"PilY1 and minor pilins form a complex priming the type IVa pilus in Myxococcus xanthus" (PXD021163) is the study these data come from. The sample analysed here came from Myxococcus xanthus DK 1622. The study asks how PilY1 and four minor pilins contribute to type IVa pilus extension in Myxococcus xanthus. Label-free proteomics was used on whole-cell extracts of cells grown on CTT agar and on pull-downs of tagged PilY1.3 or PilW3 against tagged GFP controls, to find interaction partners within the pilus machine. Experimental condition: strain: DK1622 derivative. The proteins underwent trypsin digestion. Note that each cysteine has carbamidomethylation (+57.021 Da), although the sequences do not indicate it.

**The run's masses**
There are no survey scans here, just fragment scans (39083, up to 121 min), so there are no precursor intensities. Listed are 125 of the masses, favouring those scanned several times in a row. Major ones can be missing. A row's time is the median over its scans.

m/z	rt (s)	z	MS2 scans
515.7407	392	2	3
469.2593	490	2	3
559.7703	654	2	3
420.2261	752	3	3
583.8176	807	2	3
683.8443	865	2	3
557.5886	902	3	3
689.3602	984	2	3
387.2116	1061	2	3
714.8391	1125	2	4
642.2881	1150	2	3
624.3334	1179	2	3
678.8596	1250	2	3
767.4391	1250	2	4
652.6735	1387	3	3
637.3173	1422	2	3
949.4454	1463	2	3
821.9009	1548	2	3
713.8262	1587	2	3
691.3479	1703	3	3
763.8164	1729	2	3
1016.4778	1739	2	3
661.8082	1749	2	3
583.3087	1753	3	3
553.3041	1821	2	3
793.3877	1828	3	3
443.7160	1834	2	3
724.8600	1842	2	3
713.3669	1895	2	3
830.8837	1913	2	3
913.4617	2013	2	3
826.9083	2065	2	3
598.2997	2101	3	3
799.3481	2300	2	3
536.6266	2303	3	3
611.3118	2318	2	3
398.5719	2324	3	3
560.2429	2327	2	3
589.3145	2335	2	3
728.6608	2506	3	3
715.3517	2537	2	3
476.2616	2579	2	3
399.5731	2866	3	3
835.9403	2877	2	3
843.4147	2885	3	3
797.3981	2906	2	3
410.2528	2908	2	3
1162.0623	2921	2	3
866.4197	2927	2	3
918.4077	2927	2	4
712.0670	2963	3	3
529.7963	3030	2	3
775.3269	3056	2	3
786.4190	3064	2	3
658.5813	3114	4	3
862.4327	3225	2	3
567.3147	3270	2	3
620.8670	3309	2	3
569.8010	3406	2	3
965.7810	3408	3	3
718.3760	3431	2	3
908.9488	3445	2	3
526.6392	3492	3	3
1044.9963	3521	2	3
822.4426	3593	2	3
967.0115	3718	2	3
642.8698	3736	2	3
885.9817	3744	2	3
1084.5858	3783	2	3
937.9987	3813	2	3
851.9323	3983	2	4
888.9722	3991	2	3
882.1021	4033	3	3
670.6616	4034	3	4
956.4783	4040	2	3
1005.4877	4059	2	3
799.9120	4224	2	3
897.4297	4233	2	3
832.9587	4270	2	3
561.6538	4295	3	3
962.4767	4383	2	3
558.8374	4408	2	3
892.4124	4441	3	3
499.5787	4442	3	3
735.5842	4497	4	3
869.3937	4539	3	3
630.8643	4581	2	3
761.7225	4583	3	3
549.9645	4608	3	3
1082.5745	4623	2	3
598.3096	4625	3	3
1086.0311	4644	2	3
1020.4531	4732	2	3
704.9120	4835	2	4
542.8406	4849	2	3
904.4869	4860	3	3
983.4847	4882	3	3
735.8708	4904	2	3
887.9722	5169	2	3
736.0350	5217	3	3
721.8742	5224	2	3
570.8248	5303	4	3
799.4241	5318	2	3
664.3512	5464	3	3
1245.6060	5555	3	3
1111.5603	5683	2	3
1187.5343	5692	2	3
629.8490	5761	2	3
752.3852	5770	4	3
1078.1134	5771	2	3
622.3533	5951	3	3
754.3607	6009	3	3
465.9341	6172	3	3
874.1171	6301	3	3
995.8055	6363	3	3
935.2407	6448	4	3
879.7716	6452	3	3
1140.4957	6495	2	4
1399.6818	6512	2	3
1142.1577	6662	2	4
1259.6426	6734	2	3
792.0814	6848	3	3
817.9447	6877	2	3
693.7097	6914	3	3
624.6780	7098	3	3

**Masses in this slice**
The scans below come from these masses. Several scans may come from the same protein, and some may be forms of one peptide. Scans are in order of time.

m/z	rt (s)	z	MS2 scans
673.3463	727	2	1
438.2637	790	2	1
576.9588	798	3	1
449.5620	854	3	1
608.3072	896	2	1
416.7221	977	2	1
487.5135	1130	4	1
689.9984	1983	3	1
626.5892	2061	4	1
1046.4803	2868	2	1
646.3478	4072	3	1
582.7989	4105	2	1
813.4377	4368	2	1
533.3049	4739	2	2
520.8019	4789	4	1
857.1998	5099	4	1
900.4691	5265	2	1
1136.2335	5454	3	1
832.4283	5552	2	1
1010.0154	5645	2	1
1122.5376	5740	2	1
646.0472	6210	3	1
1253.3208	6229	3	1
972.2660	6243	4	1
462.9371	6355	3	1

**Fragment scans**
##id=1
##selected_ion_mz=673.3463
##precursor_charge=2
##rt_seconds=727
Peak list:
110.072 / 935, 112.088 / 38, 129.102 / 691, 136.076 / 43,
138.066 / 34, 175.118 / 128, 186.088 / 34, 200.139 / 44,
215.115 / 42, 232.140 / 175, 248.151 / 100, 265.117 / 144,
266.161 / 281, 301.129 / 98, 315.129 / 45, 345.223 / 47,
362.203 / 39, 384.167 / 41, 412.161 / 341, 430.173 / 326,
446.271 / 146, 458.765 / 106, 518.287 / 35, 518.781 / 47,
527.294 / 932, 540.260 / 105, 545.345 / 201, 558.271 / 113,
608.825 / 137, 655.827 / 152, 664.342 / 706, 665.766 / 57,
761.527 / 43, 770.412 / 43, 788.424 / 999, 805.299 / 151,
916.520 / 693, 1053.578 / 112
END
Best candidate: EYHKNEVTIGR
ID confidence: secure, 99%
Peak annotations:
ion	m/z
y_7	788.42
imm(H)	110.07
y_9^2+	527.29
p-H2O^2+	664.34
y_8	916.52
b_3-H2O	412.16
b_3	430.17
internal HK	266.16
y_5	545.35
y_2	232.14
y_4	446.27
a_2	265.12
y_10^2+	608.83
y_1	175.12
b_4	558.27
y_9	1053.58
y_8^2+	458.77
b_4-H2O	540.26
internal YH	301.13
y_3	345.22
y_9-NH3^2+	518.78
imm(Y)	136.08
y_7-H2O	770.41
y_2-NH3	215.12
imm(R-NH3)	112.09
y_9-H2O^2+	518.29

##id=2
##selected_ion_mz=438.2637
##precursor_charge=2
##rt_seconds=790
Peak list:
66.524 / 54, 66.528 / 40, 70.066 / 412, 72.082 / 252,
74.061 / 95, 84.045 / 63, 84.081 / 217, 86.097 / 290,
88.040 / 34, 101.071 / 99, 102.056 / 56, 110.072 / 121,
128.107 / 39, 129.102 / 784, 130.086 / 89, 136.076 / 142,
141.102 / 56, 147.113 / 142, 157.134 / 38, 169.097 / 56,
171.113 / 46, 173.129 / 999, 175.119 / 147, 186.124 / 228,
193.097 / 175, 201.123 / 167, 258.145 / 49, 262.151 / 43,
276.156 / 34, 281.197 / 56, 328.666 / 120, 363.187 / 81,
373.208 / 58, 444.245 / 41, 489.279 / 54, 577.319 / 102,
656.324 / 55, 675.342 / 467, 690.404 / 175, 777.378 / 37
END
Best candidate: GKLTLSEK
ID confidence: secure, 99%
Peak annotations:
ion	m/z
y_1-H2O	129.10
imm(L/I)	86.10
b_2	186.12
imm(K-NH3)	84.08
y_6	690.40
y_1	147.11
y_5	577.32
imm(T)	74.06
y_1-NH3	130.09
y_3	363.19
imm(E-H2O)	84.05
imm(E)	102.06
b_2-NH3	169.10
b_3-H2O	281.20
y_2-H2O	258.15
y_2	276.16

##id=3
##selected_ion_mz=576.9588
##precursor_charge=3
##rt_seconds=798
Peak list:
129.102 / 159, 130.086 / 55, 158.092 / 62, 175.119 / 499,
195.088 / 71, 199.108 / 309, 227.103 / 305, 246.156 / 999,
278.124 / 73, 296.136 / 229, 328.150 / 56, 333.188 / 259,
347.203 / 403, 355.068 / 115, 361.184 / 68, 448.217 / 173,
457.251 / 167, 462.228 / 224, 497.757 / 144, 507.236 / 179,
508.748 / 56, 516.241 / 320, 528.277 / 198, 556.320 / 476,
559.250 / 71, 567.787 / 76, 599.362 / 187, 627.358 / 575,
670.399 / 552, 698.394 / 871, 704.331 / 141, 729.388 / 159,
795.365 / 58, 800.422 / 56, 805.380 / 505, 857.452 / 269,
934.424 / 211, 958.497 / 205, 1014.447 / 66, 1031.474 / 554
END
Best candidate: RAGATVAAPETQQDSAR
ID confidence: secure, 99%
Peak annotations:
ion	m/z
y_2	246.16
b_8	698.39
b_7	627.36
y_9	1031.47
a_8	670.40
y_7	805.38
y_1	175.12
b_6	556.32
y_9^2+	516.24
internal PE-CO	199.11
internal PE	227.10
y_3	333.19
y_8	934.42
a_7	599.36
y_9-H2O^2+	507.24
y_4	448.22
b_5	457.25
y_6	704.33
y_5-NH3	559.25
y_9-NH3	1014.45
y_1-NH3	158.09
internal PET	328.15

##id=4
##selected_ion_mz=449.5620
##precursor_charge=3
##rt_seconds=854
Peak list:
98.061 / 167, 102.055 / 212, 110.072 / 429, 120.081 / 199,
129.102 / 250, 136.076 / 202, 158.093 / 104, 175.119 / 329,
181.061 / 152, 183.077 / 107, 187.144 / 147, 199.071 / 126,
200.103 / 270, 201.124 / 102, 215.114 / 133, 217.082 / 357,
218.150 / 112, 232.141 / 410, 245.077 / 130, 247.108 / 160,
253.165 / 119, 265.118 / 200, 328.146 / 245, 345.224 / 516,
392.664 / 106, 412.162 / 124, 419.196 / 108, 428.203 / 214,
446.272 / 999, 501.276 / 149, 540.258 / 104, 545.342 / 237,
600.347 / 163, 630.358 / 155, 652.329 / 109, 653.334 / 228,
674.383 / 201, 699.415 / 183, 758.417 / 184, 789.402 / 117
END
Relative to scan 1, the neutral mass is about 0.99 Da heavier. Recurring here: that scan's y_1, y_2, y_3, y_4 and y_5.
Best candidate: EYHKN[Deamidated]EVTIGR
ID confidence: secure, 98%
Peak annotations:
ion	m/z
y_4	446.27
y_3	345.22
imm(H)	110.07
y_2	232.14
internal N[Deamidated]E-CO	217.08
y_1	175.12
b_5-H2O^2+	328.15
y_5	545.34
a_1	102.06
imm(Y)	136.08
y_6	674.38
a_2	265.12
y_2-NH3	215.11
internal N[Deamidated]E	245.08
b_3-H2O	412.16
b_6-H2O^2+	392.66
y_1-NH3	158.09
b_4-H2O	540.26
internal VT	201.12

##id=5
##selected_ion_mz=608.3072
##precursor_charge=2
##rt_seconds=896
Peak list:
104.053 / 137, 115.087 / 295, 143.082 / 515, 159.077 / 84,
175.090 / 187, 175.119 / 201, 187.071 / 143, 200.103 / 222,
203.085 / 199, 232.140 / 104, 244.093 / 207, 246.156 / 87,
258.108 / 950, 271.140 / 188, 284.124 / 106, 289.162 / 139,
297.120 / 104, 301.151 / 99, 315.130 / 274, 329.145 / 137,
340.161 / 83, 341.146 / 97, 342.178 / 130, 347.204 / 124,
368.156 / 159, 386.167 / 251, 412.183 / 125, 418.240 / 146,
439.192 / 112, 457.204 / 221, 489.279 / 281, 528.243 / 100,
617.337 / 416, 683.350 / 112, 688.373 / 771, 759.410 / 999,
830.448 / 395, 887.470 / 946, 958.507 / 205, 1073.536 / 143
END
Best candidate: AADAGAAAQAATAR
ID confidence: secure, 99%
Peak annotations:
ion	m/z
y_8	759.41
b_3	258.11
y_10	887.47
y_7	688.37
b_2	143.08
y_6	617.34
y_9	830.45
a_2	115.09
y_5	489.28
internal ADAG	315.13
b_5	386.17
internal AQ	200.10
b_6	457.20
internal DAG	244.09
y_11	958.51
y_1	175.12
internal AAQ	271.14
b_5-H2O	368.16
y_4	418.24
y_12	1073.54
internal AD	187.07
b_4	329.15
internal AAAQ	342.18
y_3	347.20
b_6-H2O	439.19
b_7	528.24
a_4	301.15
y_2	246.16
internal AD-CO	159.08

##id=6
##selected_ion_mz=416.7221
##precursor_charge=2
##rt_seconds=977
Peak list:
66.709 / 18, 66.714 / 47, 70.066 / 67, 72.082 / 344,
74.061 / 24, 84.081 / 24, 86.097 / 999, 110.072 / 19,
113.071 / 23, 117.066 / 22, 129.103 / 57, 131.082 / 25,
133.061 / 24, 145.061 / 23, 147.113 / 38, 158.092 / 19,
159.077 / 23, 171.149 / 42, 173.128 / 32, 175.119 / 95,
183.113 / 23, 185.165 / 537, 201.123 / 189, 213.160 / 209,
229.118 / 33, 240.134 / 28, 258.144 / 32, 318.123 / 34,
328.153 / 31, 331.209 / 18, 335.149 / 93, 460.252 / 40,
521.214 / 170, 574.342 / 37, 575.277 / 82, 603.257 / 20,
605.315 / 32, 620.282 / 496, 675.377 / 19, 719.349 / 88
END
Best candidate: IVVGECR
ID confidence: secure, 99%
Peak annotations:
ion	m/z
imm(L/I)	86.10
a_2	185.17
y_5	620.28
imm(V)	72.08
b_2	213.16
y_4	521.21
y_1	175.12
y_2	335.15
y_6	719.35
y_2-NH3	318.12
y_5-NH3	603.26
y_1-NH3	158.09

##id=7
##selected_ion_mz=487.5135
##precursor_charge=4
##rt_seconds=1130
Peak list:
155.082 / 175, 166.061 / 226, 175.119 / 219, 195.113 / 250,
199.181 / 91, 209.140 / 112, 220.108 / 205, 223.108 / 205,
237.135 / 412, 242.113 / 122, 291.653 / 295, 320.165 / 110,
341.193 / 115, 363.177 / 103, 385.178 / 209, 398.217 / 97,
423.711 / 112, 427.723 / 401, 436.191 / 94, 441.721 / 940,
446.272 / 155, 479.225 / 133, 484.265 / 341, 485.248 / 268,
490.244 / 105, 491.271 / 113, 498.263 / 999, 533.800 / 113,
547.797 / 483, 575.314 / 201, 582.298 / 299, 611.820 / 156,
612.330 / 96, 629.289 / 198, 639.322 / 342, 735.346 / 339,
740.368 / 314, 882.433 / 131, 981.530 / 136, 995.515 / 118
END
Best candidate: ATHHHQGLIVITGPSGHGK
ID confidence: secure, 99%
Peak annotations:
ion	m/z
b_9^2+	498.26
b_8^2+	441.72
b_10^2+	547.80
y_7	639.32
y_8	740.37
y_6	582.30
y_6^2+	291.65
y_5	485.25
b_7^2+	385.18
b_2-H2O	155.08
b_8	882.43
internal GPS	242.11
b_9	995.52
y_3	341.19
y_7^2+	320.17
y_4	398.22
internal PSGHG	436.19

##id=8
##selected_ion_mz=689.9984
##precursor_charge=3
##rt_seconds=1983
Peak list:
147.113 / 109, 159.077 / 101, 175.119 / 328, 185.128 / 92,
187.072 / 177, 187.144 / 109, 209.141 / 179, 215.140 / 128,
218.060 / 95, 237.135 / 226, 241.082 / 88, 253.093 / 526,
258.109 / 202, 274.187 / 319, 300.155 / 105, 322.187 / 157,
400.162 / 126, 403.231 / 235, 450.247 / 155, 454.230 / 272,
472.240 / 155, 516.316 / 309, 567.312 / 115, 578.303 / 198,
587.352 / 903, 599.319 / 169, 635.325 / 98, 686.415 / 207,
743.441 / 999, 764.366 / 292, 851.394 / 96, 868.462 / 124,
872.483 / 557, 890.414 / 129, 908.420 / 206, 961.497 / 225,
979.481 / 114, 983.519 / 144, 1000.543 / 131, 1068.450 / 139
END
Best candidate: ALHQGAGESGCQEGVAIEVR
ID confidence: secure, 99%
Peak annotations:
ion	m/z
y_7	743.44
y_5	587.35
y_8	872.48
y_1	175.12
y_2	274.19
y_4	516.32
b_8	764.37
y_3	403.23
y_6	686.42
b_10	908.42
internal QE	258.11
b_6	578.30
internal GE	187.07
b_3	322.19
b_4	450.25
y_9-NH3	983.52
b_11	1068.45
y_9	1000.54
b_10-H2O	890.41
internal GE-CO	159.08
b_7	635.33
b_9	851.39
internal GC	218.06
b_2	185.13

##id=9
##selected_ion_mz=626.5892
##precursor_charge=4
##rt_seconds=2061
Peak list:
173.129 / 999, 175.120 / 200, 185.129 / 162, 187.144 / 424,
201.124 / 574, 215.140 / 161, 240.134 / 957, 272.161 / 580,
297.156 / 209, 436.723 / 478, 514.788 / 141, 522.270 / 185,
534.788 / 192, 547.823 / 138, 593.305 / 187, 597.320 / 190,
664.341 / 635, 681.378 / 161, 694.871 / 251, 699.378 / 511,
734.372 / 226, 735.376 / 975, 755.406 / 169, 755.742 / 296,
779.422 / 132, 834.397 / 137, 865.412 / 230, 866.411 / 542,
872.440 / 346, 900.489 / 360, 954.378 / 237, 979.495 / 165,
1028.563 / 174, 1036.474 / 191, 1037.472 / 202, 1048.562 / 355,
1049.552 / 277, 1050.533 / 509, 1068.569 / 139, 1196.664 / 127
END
Best candidate: PAAPAPAQPARPAAPAPVHAAAPSYR
ID confidence: probable, 90%
Peak annotations:
ion	m/z
y_7	735.38
b_3	240.13
y_6	664.34
y_21^3+	699.38
y_8^2+	436.72
y_18^2+	900.49
y_21^2+	1048.56
y_8	872.44
y_23^3+ iso1	755.74
y_5^2+	297.16
y_1	175.12
y_10^2+	534.79
y_5	593.31
y_4	522.27
b_11	1028.56
y_23^3+	755.41
b_11^2+	514.79
y_10	1068.57
b_13	1196.66

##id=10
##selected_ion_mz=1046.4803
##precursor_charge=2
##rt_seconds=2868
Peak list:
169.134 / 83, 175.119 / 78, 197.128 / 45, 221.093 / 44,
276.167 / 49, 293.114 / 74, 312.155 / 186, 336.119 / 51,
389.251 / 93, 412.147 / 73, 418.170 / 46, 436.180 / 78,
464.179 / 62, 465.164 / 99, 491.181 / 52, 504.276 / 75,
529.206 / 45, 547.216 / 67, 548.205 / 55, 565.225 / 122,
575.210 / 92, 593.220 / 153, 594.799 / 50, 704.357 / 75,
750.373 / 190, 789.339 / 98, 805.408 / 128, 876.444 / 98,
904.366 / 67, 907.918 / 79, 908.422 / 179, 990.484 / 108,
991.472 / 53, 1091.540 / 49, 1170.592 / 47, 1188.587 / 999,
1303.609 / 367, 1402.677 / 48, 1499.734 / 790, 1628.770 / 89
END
Best candidate: GAN[Deamidated]GYEPVDPTNATAEDITR
ID confidence: probable, 95%
Peak annotations:
ion	m/z
y_11	1188.59
y_14	1499.73
y_12	1303.61
y_14^2+	750.37
internal PVD	312.16
b_6	593.22
y_7	805.41
a_6	565.23
y_9	990.48
internal N[Deamidated]GYE	465.16
b_8	789.34
y_8	876.44
y_3	389.25
b_6-H2O	575.21
y_15	1628.77
internal PV-CO	169.13
a_5	436.18
y_1	175.12
y_4	504.28
y_6	704.36
internal YE	293.11
b_9	904.37
b_5	464.18
internal N[Deamidated]GY	336.12
y_11^2+	594.80
y_10	1091.54
y_2	276.17
y_13	1402.68
y_11-H2O	1170.59
internal PV	197.13
internal GY	221.09

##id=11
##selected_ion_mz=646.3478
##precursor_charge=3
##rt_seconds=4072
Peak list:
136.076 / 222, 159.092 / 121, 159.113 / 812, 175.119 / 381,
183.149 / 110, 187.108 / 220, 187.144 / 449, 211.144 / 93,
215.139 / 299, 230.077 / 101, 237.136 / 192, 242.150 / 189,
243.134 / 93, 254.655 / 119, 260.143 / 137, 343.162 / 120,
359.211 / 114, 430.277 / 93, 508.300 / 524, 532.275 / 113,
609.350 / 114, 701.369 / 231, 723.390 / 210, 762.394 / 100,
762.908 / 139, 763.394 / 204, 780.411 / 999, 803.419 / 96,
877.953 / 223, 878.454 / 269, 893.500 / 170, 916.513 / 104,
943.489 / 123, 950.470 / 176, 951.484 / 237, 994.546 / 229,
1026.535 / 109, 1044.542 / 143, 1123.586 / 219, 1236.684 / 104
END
Best candidate: not identified

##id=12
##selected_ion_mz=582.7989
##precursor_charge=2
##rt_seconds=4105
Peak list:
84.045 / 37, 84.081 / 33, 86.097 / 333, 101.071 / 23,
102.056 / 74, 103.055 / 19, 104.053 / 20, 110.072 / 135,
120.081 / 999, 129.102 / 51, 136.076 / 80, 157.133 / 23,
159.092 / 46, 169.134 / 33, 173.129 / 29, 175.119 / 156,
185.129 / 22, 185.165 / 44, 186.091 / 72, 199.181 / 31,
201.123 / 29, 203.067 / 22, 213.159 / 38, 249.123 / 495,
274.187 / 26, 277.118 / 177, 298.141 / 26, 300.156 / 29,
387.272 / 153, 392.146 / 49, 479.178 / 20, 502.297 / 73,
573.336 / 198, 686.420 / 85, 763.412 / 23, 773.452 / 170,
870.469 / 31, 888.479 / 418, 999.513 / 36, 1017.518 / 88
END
Best candidate: FEDSLADLVR
ID confidence: secure, 99%
Peak annotations:
ion	m/z
imm(F)	120.08
a_2	249.12
y_8	888.48
imm(L/I)	86.10
y_5	573.34
b_2	277.12
y_7	773.45
y_1	175.12
y_3	387.27
y_9	1017.52
y_6	686.42
imm(E)	102.06
y_4	502.30
b_3	392.15
internal LV-CO	185.17
internal LV	213.16
imm(E-H2O)	84.05
y_9-H2O	999.51
y_8-H2O	870.47
internal LAD	300.16
internal SL	201.12
internal SL-CO	173.13
y_2	274.19
internal LA-CO	157.13
internal LA	185.13
internal DS	203.07
b_4	479.18

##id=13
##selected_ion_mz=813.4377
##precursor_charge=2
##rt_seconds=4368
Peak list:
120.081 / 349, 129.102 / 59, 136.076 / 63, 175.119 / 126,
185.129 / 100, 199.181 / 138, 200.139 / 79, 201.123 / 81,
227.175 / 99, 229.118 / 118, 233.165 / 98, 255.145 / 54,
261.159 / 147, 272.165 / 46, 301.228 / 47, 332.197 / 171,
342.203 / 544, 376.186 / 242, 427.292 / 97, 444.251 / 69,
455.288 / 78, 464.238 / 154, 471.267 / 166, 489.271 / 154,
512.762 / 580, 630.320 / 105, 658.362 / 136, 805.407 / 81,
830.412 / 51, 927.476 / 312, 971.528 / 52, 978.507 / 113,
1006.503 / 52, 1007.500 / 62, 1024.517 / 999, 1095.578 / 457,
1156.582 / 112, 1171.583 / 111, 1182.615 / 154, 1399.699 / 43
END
Best candidate: LIDLFPPGDQQQVR
ID confidence: secure, 99%
Peak annotations:
ion	m/z
y_9	1024.52
y_9^2+	512.76
b_3	342.20
imm(F)	120.08
internal DLF	376.19
internal IDLF	489.27
y_8^2+	464.24
internal LF	261.16
a_2	199.18
y_5	658.36
y_1	175.12
internal ID	229.12
y_10	1171.58
b_2	227.18
internal LF-CO	233.17
a_4	427.29
internal ID-CO	201.12
b_4	455.29
y_9-NH3	1007.50
y_9-H2O	1006.50
y_7	830.41
y_12	1399.70

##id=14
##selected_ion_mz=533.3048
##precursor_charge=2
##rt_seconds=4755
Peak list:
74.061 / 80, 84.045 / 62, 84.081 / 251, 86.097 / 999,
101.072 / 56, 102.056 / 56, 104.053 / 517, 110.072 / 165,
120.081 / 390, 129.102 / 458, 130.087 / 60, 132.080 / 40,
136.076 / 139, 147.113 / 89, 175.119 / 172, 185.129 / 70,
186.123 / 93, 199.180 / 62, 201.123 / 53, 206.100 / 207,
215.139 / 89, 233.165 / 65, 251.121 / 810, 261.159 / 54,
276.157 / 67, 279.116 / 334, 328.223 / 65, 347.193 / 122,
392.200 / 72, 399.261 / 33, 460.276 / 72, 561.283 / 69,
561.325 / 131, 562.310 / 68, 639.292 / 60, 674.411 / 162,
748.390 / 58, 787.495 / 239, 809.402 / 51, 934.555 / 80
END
Best candidate: MFLITLAEK
ID confidence: secure, 99%
Peak annotations:
ion	m/z
imm(L/I)	86.10
a_2	251.12
imm(M)	104.05
y_1-H2O	129.10
imm(F)	120.08
b_2	279.12
imm(K-NH3)	84.08
y_7	787.50
y_6	674.41
y_5	561.33
y_3	347.19
internal IT	215.14
y_1	147.11
y_8	934.56
imm(T)	74.06
y_4	460.28
b_3	392.20
internal LA	185.13
y_2	276.16
internal FL-CO	233.17
internal LIT	328.22
imm(E-H2O)	84.05
y_1-NH3	130.09
imm(E)	102.06
internal FL	261.16
internal ITLA	399.26

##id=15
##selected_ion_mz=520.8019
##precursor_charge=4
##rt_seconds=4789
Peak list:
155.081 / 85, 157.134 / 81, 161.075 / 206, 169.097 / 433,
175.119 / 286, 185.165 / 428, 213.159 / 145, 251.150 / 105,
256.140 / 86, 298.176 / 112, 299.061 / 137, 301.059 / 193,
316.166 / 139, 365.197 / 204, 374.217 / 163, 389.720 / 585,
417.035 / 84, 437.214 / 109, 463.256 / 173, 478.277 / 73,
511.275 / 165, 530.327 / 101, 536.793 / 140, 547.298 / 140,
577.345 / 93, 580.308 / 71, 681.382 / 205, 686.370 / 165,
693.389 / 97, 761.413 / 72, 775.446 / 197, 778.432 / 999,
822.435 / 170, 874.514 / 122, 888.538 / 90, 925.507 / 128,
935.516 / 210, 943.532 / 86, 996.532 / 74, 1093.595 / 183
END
Best candidate: VLNIHPSLLPAFPGLHAQR
ID confidence: secure, 99%
Peak annotations:
ion	m/z
y_7	778.43
y_7^2+	389.72
internal PA	169.10
a_2	185.17
y_1	175.12
y_6	681.38
y_10^3+	365.20
y_10	1093.60
y_8^2+	463.26
y_4	511.28
y_3	374.22
b_2	213.16
y_10^2+	547.30
internal PAF	316.17
y_8	925.51
b_8	874.51
internal PSL	298.18
internal IH	251.15
b_5	577.35
y_4^2+	256.14
internal PG	155.08
y_9	996.53
internal LNIH	478.28
y_7-NH3	761.41

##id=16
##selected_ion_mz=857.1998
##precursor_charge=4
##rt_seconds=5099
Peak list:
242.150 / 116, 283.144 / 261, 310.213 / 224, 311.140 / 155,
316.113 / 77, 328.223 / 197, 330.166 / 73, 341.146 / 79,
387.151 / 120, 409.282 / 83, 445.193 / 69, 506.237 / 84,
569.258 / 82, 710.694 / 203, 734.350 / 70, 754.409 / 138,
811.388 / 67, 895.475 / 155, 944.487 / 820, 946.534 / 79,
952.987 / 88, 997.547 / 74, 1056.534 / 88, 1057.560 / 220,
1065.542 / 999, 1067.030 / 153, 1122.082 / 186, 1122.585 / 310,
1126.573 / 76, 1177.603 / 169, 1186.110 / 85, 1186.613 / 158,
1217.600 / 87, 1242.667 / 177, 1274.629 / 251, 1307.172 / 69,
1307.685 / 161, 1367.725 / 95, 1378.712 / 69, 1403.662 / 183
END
Best candidate: IITVEDAAELQLPQDHWVQLESRPPNLEGK
ID confidence: probable, 90%
Peak annotations:
ion	m/z
y_18^2+	1065.54
y_19^2+ iso1	1122.59
b_3-H2O	310.21
y_18^3+	710.69
b_3	328.22
y_19^2+	1122.08
y_21^2+	1242.67
y_20-NH3^2+	1177.60
y_22^2+ iso1	1307.69
y_20^2+ iso1	1186.61
y_15^2+	895.48
y_7	754.41
internal EDAA	387.15
internal LQ	242.15
y_12	1367.73
y_16^2+	952.99
y_18-H2O^2+	1056.53
y_20^2+	1186.11
b_4-H2O	409.28
internal PQD	341.15
internal EDA	316.11
y_10	1126.57
y_9	997.55
internal TVE	330.17
internal TVED	445.19
y_22^2+	1307.17

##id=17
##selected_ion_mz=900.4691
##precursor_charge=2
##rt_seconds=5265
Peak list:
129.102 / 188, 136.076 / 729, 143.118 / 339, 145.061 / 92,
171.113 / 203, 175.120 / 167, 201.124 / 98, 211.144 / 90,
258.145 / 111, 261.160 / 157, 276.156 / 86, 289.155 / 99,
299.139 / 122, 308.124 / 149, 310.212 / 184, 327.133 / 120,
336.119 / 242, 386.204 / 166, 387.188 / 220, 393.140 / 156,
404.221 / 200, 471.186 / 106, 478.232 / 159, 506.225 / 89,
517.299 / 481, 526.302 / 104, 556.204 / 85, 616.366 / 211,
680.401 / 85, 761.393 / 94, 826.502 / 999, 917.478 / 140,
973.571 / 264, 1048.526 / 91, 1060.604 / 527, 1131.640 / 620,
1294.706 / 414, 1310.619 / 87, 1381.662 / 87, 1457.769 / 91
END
Best candidate: GLN[Deamidated]GYYASFPLVIQEK
ID confidence: uncertain, 50%
Other contenders: GLN[Deamidated]GYYASFPLVLQEK, uncertain, 50%
These differ only by I and L, which have the same mass.
Peak annotations, assuming the first:
ion	m/z
y_7	826.50
imm(Y)	136.08
y_10	1131.64
y_9	1060.60
y_4	517.30
y_11	1294.71
a_2	143.12
y_8	973.57
internal N[Deamidated]GY	336.12
y_3-NH3	387.19
y_5	616.37
b_2	171.11
y_1-H2O	129.10
internal PLV	310.21
y_3-H2O	386.20
a_5	478.23
internal YY-CO	299.14
internal YY	327.13
a_3	258.15
y_12	1457.77
internal PL	211.14
b_5	506.23
y_2	276.16
internal PLVIQE	680.40

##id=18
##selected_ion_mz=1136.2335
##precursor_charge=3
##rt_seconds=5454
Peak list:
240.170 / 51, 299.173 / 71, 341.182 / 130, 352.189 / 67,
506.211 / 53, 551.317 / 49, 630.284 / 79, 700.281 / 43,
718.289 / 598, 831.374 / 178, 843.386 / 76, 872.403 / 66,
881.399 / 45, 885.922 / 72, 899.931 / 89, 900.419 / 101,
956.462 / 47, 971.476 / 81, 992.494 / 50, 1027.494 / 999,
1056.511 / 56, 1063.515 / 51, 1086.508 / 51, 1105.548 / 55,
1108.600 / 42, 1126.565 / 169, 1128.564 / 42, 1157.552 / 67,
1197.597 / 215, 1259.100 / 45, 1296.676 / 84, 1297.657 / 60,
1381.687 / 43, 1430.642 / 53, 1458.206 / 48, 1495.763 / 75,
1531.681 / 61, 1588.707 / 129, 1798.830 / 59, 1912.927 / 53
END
Best candidate: VAGCTVHFVDAGTDTGPIIAQVAVPVLPDDDEK
ID confidence: secure, 99%
Peak annotations:
ion	m/z
y_9	1027.49
y_6	718.29
y_11	1197.60
y_7	831.37
y_10	1126.57
b_16	1588.71
b_18^2+	899.93
y_12	1296.68
b_9	971.48
b_17^2+	843.39
y_14	1495.76
internal AQV	299.17
b_11	1157.55
b_8	872.40
b_15	1531.68
b_18	1798.83
b_22^2+	1105.55
b_14	1430.64
y_4	506.21
b_10	1086.51
b_19^2+	956.46
y_6-H2O	700.28

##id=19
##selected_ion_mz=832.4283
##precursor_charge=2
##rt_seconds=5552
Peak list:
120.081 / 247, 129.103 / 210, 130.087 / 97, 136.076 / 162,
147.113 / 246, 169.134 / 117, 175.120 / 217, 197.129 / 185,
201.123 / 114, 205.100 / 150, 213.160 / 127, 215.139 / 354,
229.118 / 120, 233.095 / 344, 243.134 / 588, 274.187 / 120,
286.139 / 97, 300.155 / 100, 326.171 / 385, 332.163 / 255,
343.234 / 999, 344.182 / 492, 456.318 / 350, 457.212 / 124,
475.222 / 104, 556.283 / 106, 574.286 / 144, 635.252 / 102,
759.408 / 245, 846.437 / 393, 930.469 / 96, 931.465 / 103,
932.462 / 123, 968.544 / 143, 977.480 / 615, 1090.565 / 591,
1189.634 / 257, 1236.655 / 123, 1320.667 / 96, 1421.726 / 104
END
Best candidate: LETMVLMSGMDLPVK
ID confidence: secure, 99%
Peak annotations:
ion	m/z
y_3	343.23
y_9	977.48
y_10	1090.57
b_2	243.13
b_3	344.18
y_8	846.44
b_3-H2O	326.17
a_2	215.14
y_4	456.32
internal TM	233.10
y_11	1189.63
internal TMV	332.16
y_1	147.11
y_7	759.41
y_1-H2O	129.10
internal PV	197.13
internal TM-CO	205.10
b_5	574.29
internal VL	213.16
b_4-H2O	457.21
internal DL	229.12
internal PV-CO	169.13
internal DL-CO	201.12
b_5-H2O	556.28
b_4	475.22
y_13	1421.73
y_1-NH3	130.09
y_12	1320.67

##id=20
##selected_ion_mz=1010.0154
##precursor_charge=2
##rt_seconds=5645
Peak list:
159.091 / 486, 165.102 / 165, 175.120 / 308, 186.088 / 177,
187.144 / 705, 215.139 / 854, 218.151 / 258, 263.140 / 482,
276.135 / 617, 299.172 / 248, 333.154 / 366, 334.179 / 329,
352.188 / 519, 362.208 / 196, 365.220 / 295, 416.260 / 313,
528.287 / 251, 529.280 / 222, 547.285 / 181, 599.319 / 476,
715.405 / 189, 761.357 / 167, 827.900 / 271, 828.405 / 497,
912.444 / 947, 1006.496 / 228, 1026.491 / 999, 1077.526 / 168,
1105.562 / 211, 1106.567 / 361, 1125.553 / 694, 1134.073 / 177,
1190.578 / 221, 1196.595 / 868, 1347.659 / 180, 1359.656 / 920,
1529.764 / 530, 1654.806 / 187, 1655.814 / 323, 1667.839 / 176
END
Best candidate: TLFQGLYAVNPTDAYFAK
ID confidence: secure, 99%
Peak annotations:
ion	m/z
y_9	1026.49
y_8	912.44
y_12	1359.66
y_11	1196.60
b_2	215.14
a_2	187.14
y_10	1125.55
internal FQ	276.14
y_14	1529.76
y_5	599.32
internal FQG	333.15
internal GLY	334.18
b_15 iso1	1655.81
y_3	365.22
y_2	218.15
y_4	528.29
internal QGL	299.17
b_5-H2O	529.28
b_3	362.21
b_15	1654.81
b_5	547.29
internal QG	186.09

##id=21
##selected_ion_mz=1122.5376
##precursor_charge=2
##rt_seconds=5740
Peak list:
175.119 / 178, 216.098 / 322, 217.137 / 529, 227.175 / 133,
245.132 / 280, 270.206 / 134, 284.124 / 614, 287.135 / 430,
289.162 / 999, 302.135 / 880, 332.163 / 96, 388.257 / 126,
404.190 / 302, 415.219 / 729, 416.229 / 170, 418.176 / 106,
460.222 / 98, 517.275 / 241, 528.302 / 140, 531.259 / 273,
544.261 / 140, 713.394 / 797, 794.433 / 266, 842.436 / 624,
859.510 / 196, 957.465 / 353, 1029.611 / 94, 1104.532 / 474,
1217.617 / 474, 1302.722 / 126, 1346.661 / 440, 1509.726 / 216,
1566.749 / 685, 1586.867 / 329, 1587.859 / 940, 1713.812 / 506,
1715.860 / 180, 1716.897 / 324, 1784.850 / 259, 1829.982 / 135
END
Best candidate: MISQAFGYELFDEPVIDNR
ID confidence: secure, 99%
Peak annotations:
ion	m/z
y_2	289.16
y_6	713.39
y_13	1566.75
y_7	842.44
a_2	217.14
y_14	1713.81
y_9	1104.53
y_10	1217.62
y_11	1346.66
internal SQA	287.14
y_8	957.47
internal SQ	216.10
y_3	404.19
b_2	245.13
b_5	531.26
y_15	1784.85
y_4	517.28
y_12	1509.73
y_1	175.12
y_9-NH3^2+	544.26
b_4	460.22
b_3	332.16
Likely co-fragmented peptide: DSVIIEPTSGNTGIGLAMVAAVK [z=2] - b_3 302.14, y_4 388.26, b_4 415.22, b_5 528.30, y_9 859.51, y_11 1029.61, y_17 1586.87

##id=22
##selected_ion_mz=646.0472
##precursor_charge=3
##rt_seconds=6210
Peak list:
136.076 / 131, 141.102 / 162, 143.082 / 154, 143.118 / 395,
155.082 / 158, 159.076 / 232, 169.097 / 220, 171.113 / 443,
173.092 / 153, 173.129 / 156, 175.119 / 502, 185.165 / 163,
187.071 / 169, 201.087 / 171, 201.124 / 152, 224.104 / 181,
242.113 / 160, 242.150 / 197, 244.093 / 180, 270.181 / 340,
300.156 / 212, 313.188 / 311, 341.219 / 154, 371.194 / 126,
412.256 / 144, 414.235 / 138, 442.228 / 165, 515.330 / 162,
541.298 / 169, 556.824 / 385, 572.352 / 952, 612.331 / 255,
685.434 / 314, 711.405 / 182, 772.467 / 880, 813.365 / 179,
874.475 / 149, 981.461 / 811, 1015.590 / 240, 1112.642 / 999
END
Best candidate: GLVAAAEVLPGSVSLGNLIR
ID confidence: secure, 99%
Peak annotations:
ion	m/z
y_11	1112.64
y_5	572.35
y_7	772.47
y_1	175.12
b_2	171.11
a_2	143.12
y_11^2+	556.82
b_3	270.18
y_6	685.43
internal VAAA	313.19
b_7	612.33
y_10	1015.59
internal AEV	300.16
internal VAA	242.15
b_8	711.41
internal PGS-H2O	224.10
internal AE	201.09
internal PGSVSL	541.30
y_4	515.33
internal PGS	242.11
internal PG	155.08
internal SL-CO	173.13
internal AA	143.08
b_4	341.22
internal AE-CO	173.09
internal SL	201.12
b_5	412.26
internal AAEV	371.19

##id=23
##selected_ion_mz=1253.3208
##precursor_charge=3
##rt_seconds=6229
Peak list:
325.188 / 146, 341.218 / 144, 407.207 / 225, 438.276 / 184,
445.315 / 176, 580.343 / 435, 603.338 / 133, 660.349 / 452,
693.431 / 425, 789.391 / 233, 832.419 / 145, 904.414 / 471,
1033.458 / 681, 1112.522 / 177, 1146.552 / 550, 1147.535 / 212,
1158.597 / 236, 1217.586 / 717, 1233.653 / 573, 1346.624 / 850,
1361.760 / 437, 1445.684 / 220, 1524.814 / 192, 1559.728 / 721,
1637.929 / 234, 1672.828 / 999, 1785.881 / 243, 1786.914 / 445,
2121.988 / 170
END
Best candidate: IAAPQVLKPTDQVYIGDYILNVEALEDEGPVMTR
ID confidence: secure, 99%
Peak annotations:
ion	m/z
y_15	1672.83
y_12	1346.62
y_14	1559.73
y_11	1217.59
y_9	1033.46
y_10	1146.55
y_8	904.41
y_6	660.35
b_13	1361.76
b_6	580.34
b_7	693.43
y_16	1785.88
b_15	1637.93
y_7	789.39
y_3	407.21
y_13	1445.68
b_14	1524.81
internal PQV	325.19
internal QVL	341.22
y_5	603.34

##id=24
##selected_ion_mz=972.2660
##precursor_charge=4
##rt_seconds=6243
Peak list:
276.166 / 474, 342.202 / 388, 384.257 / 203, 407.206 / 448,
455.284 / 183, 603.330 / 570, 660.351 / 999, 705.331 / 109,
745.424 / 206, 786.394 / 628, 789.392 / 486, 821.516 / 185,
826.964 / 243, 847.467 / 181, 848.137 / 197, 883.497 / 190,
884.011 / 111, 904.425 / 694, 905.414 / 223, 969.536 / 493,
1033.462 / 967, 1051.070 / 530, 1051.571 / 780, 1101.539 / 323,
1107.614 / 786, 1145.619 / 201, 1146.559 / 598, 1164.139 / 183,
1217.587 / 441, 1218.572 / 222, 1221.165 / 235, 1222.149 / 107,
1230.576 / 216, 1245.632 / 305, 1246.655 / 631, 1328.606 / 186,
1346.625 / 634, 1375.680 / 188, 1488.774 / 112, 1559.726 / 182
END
Compared with scan 23, this peptide measures about 128.09 Da heavier. Shared peaks include scan 23's y_6, y_7, y_8, y_9, y_10, y_11, y_12 and y_14. Shifted by that mass: that scan's b_7 to 821.52 (b_8 here).
Best candidate: KIAAPQVLKPTDQVYIGDYILNVEALEDEGPVMTR
ID confidence: secure, 99%
Peak annotations:
ion	m/z
y_6	660.35
y_9	1033.46
b_20^2+	1107.61
b_19^2+ iso1	1051.57
y_8	904.43
y_12	1346.63
y_10	1146.56
y_5	603.33
b_19^2+	1051.07
b_18^2+	969.54
y_7	789.39
y_2	276.17
y_3	407.21
y_11	1217.59
b_15^2+	826.96
b_22^2+	1221.17
b_4	384.26
b_16^2+	883.50
y_12-H2O	1328.61
b_8	821.52
b_21^2+	1164.14
y_14	1559.73
b_23^3+	847.47

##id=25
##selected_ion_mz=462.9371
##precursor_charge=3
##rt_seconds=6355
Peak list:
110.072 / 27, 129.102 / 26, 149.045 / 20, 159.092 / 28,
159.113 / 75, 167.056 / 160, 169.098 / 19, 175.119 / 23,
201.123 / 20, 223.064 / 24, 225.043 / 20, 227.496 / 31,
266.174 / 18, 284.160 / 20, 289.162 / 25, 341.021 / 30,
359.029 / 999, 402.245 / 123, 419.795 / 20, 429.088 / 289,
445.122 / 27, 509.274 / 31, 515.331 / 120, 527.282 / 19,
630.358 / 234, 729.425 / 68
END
Best candidate: TSTLAALVDLINR
ID confidence: secure, 99%
Peak annotations:
ion	m/z
y_5	630.36
y_3	402.25
y_4	515.33
y_6	729.43
y_2	289.16
y_1	175.12
b_6-H2O	527.28

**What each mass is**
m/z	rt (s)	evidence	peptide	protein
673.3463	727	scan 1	EYHKNEVTIGR	Type II/IV secretion system protein (Q1D7R3)
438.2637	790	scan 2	GKLTLSEK	Type II/IV secretion system protein (Q1D7R3)
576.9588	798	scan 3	RAGATVAAPETQQDSAR	Twitching motility protein (Q1CXQ1)
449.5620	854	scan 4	EYHKN[Deamidated]EVTIGR	Type II/IV secretion system protein (Q1D7R3)
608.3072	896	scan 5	AADAGAAAQAATAR	Twitching motility protein (Q1CXQ1)
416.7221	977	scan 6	IVVGECR	Type II/IV secretion system protein (Q1D7R3)
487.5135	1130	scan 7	ATHHHQGLIVITGPSGHGK	Twitching motility protein (Q1CXQ1)
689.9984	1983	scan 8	ALHQGAGESGCQEGVAIEVR	Right handed beta helix domain-containing protein (Q1DBT9)
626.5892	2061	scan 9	PAAPAPAQPARPAAPAPVHAAAPSYR	Twitching motility protein (Q1CXQ1)
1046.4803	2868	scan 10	GAN[Deamidated]GYEPVDPTNATAEDITR	Twitching motility protein (Q1CXQ1)
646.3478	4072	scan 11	unknown	-
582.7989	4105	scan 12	FEDSLADLVR	Twitching motility protein (Q1CXQ1)
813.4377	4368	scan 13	LIDLFPPGDQQQVR	Twitching motility protein (Q1CXQ1)
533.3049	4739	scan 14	MFLITLAEK	Type II/IV secretion system protein (Q1D7R3)
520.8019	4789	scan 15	VLNIHPSLLPAFPGLHAQR	purN
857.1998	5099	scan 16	IITVEDAAELQLPQDHWVQLESRPPNLEGK	Type II/IV secretion system protein (Q1D7R3)
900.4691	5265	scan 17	GLN[Deamidated]GYYASFPLVIQEK (I or L uncertain)	Deoxynucleoside kinase family protein (Q1D963)
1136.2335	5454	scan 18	VAGCTVHFVDAGTDTGPIIAQVAVPVLPDDDEK	purN
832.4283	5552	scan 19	LETMVLMSGMDLPVK	Type II/IV secretion system protein (Q1D7R3)
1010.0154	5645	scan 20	TLFQGLYAVNPTDAYFAK	Type III secretion low calcium response chaperone LcrH/SycD (Q1D9K0)
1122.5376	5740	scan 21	MISQAFGYELFDEPVIDNR	Deoxynucleoside kinase family protein (Q1D963)
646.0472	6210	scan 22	GLVAAAEVLPGSVSLGNLIR	Twitching motility protein (Q1CXQ1)
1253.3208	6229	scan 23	IAAPQVLKPTDQVYIGDYILNVEALEDEGPVMTR	Type II/IV secretion system protein (Q1D7R3)
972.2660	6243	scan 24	KIAAPQVLKPTDQVYIGDYILNVEALEDEGPVMTR	Type II/IV secretion system protein (Q1D7R3)
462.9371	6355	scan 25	TSTLAALVDLINR	Twitching motility protein (Q1CXQ1)

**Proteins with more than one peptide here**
- Scans 1, 2, 4, 6, 14, 16, 19, 23 and 24: 8 peptides of Type II/IV secretion system protein (MXAN_3107, Q1D7R3). These scans cover residues 1-9, 17-27, 71-105, 274-281, 401-430, 450-456 and 490-504 of its 595 residues.
- Scans 3, 5, 7, 9, 10, 12, 13, 22 and 25: 9 peptides of Twitching motility protein (MXAN_6705, Q1CXQ1). These scans cover residues 31-50, 99-138, 309-340, 431-444, 467-486, 508-517 and 544-560 of its 574 residues.
- Scans 15 and 18: 2 peptides of Phosphoribosylglycinamide formyltransferase (purN, Q1D8V6). These scans cover residues 109-127 and 136-168 of its 224 residues.
- Scans 17 and 21: 2 peptides of Deoxynucleoside kinase family protein (MXAN_2591, Q1D963). These scans cover residues 28-46 and 165-180 of its 213 residues.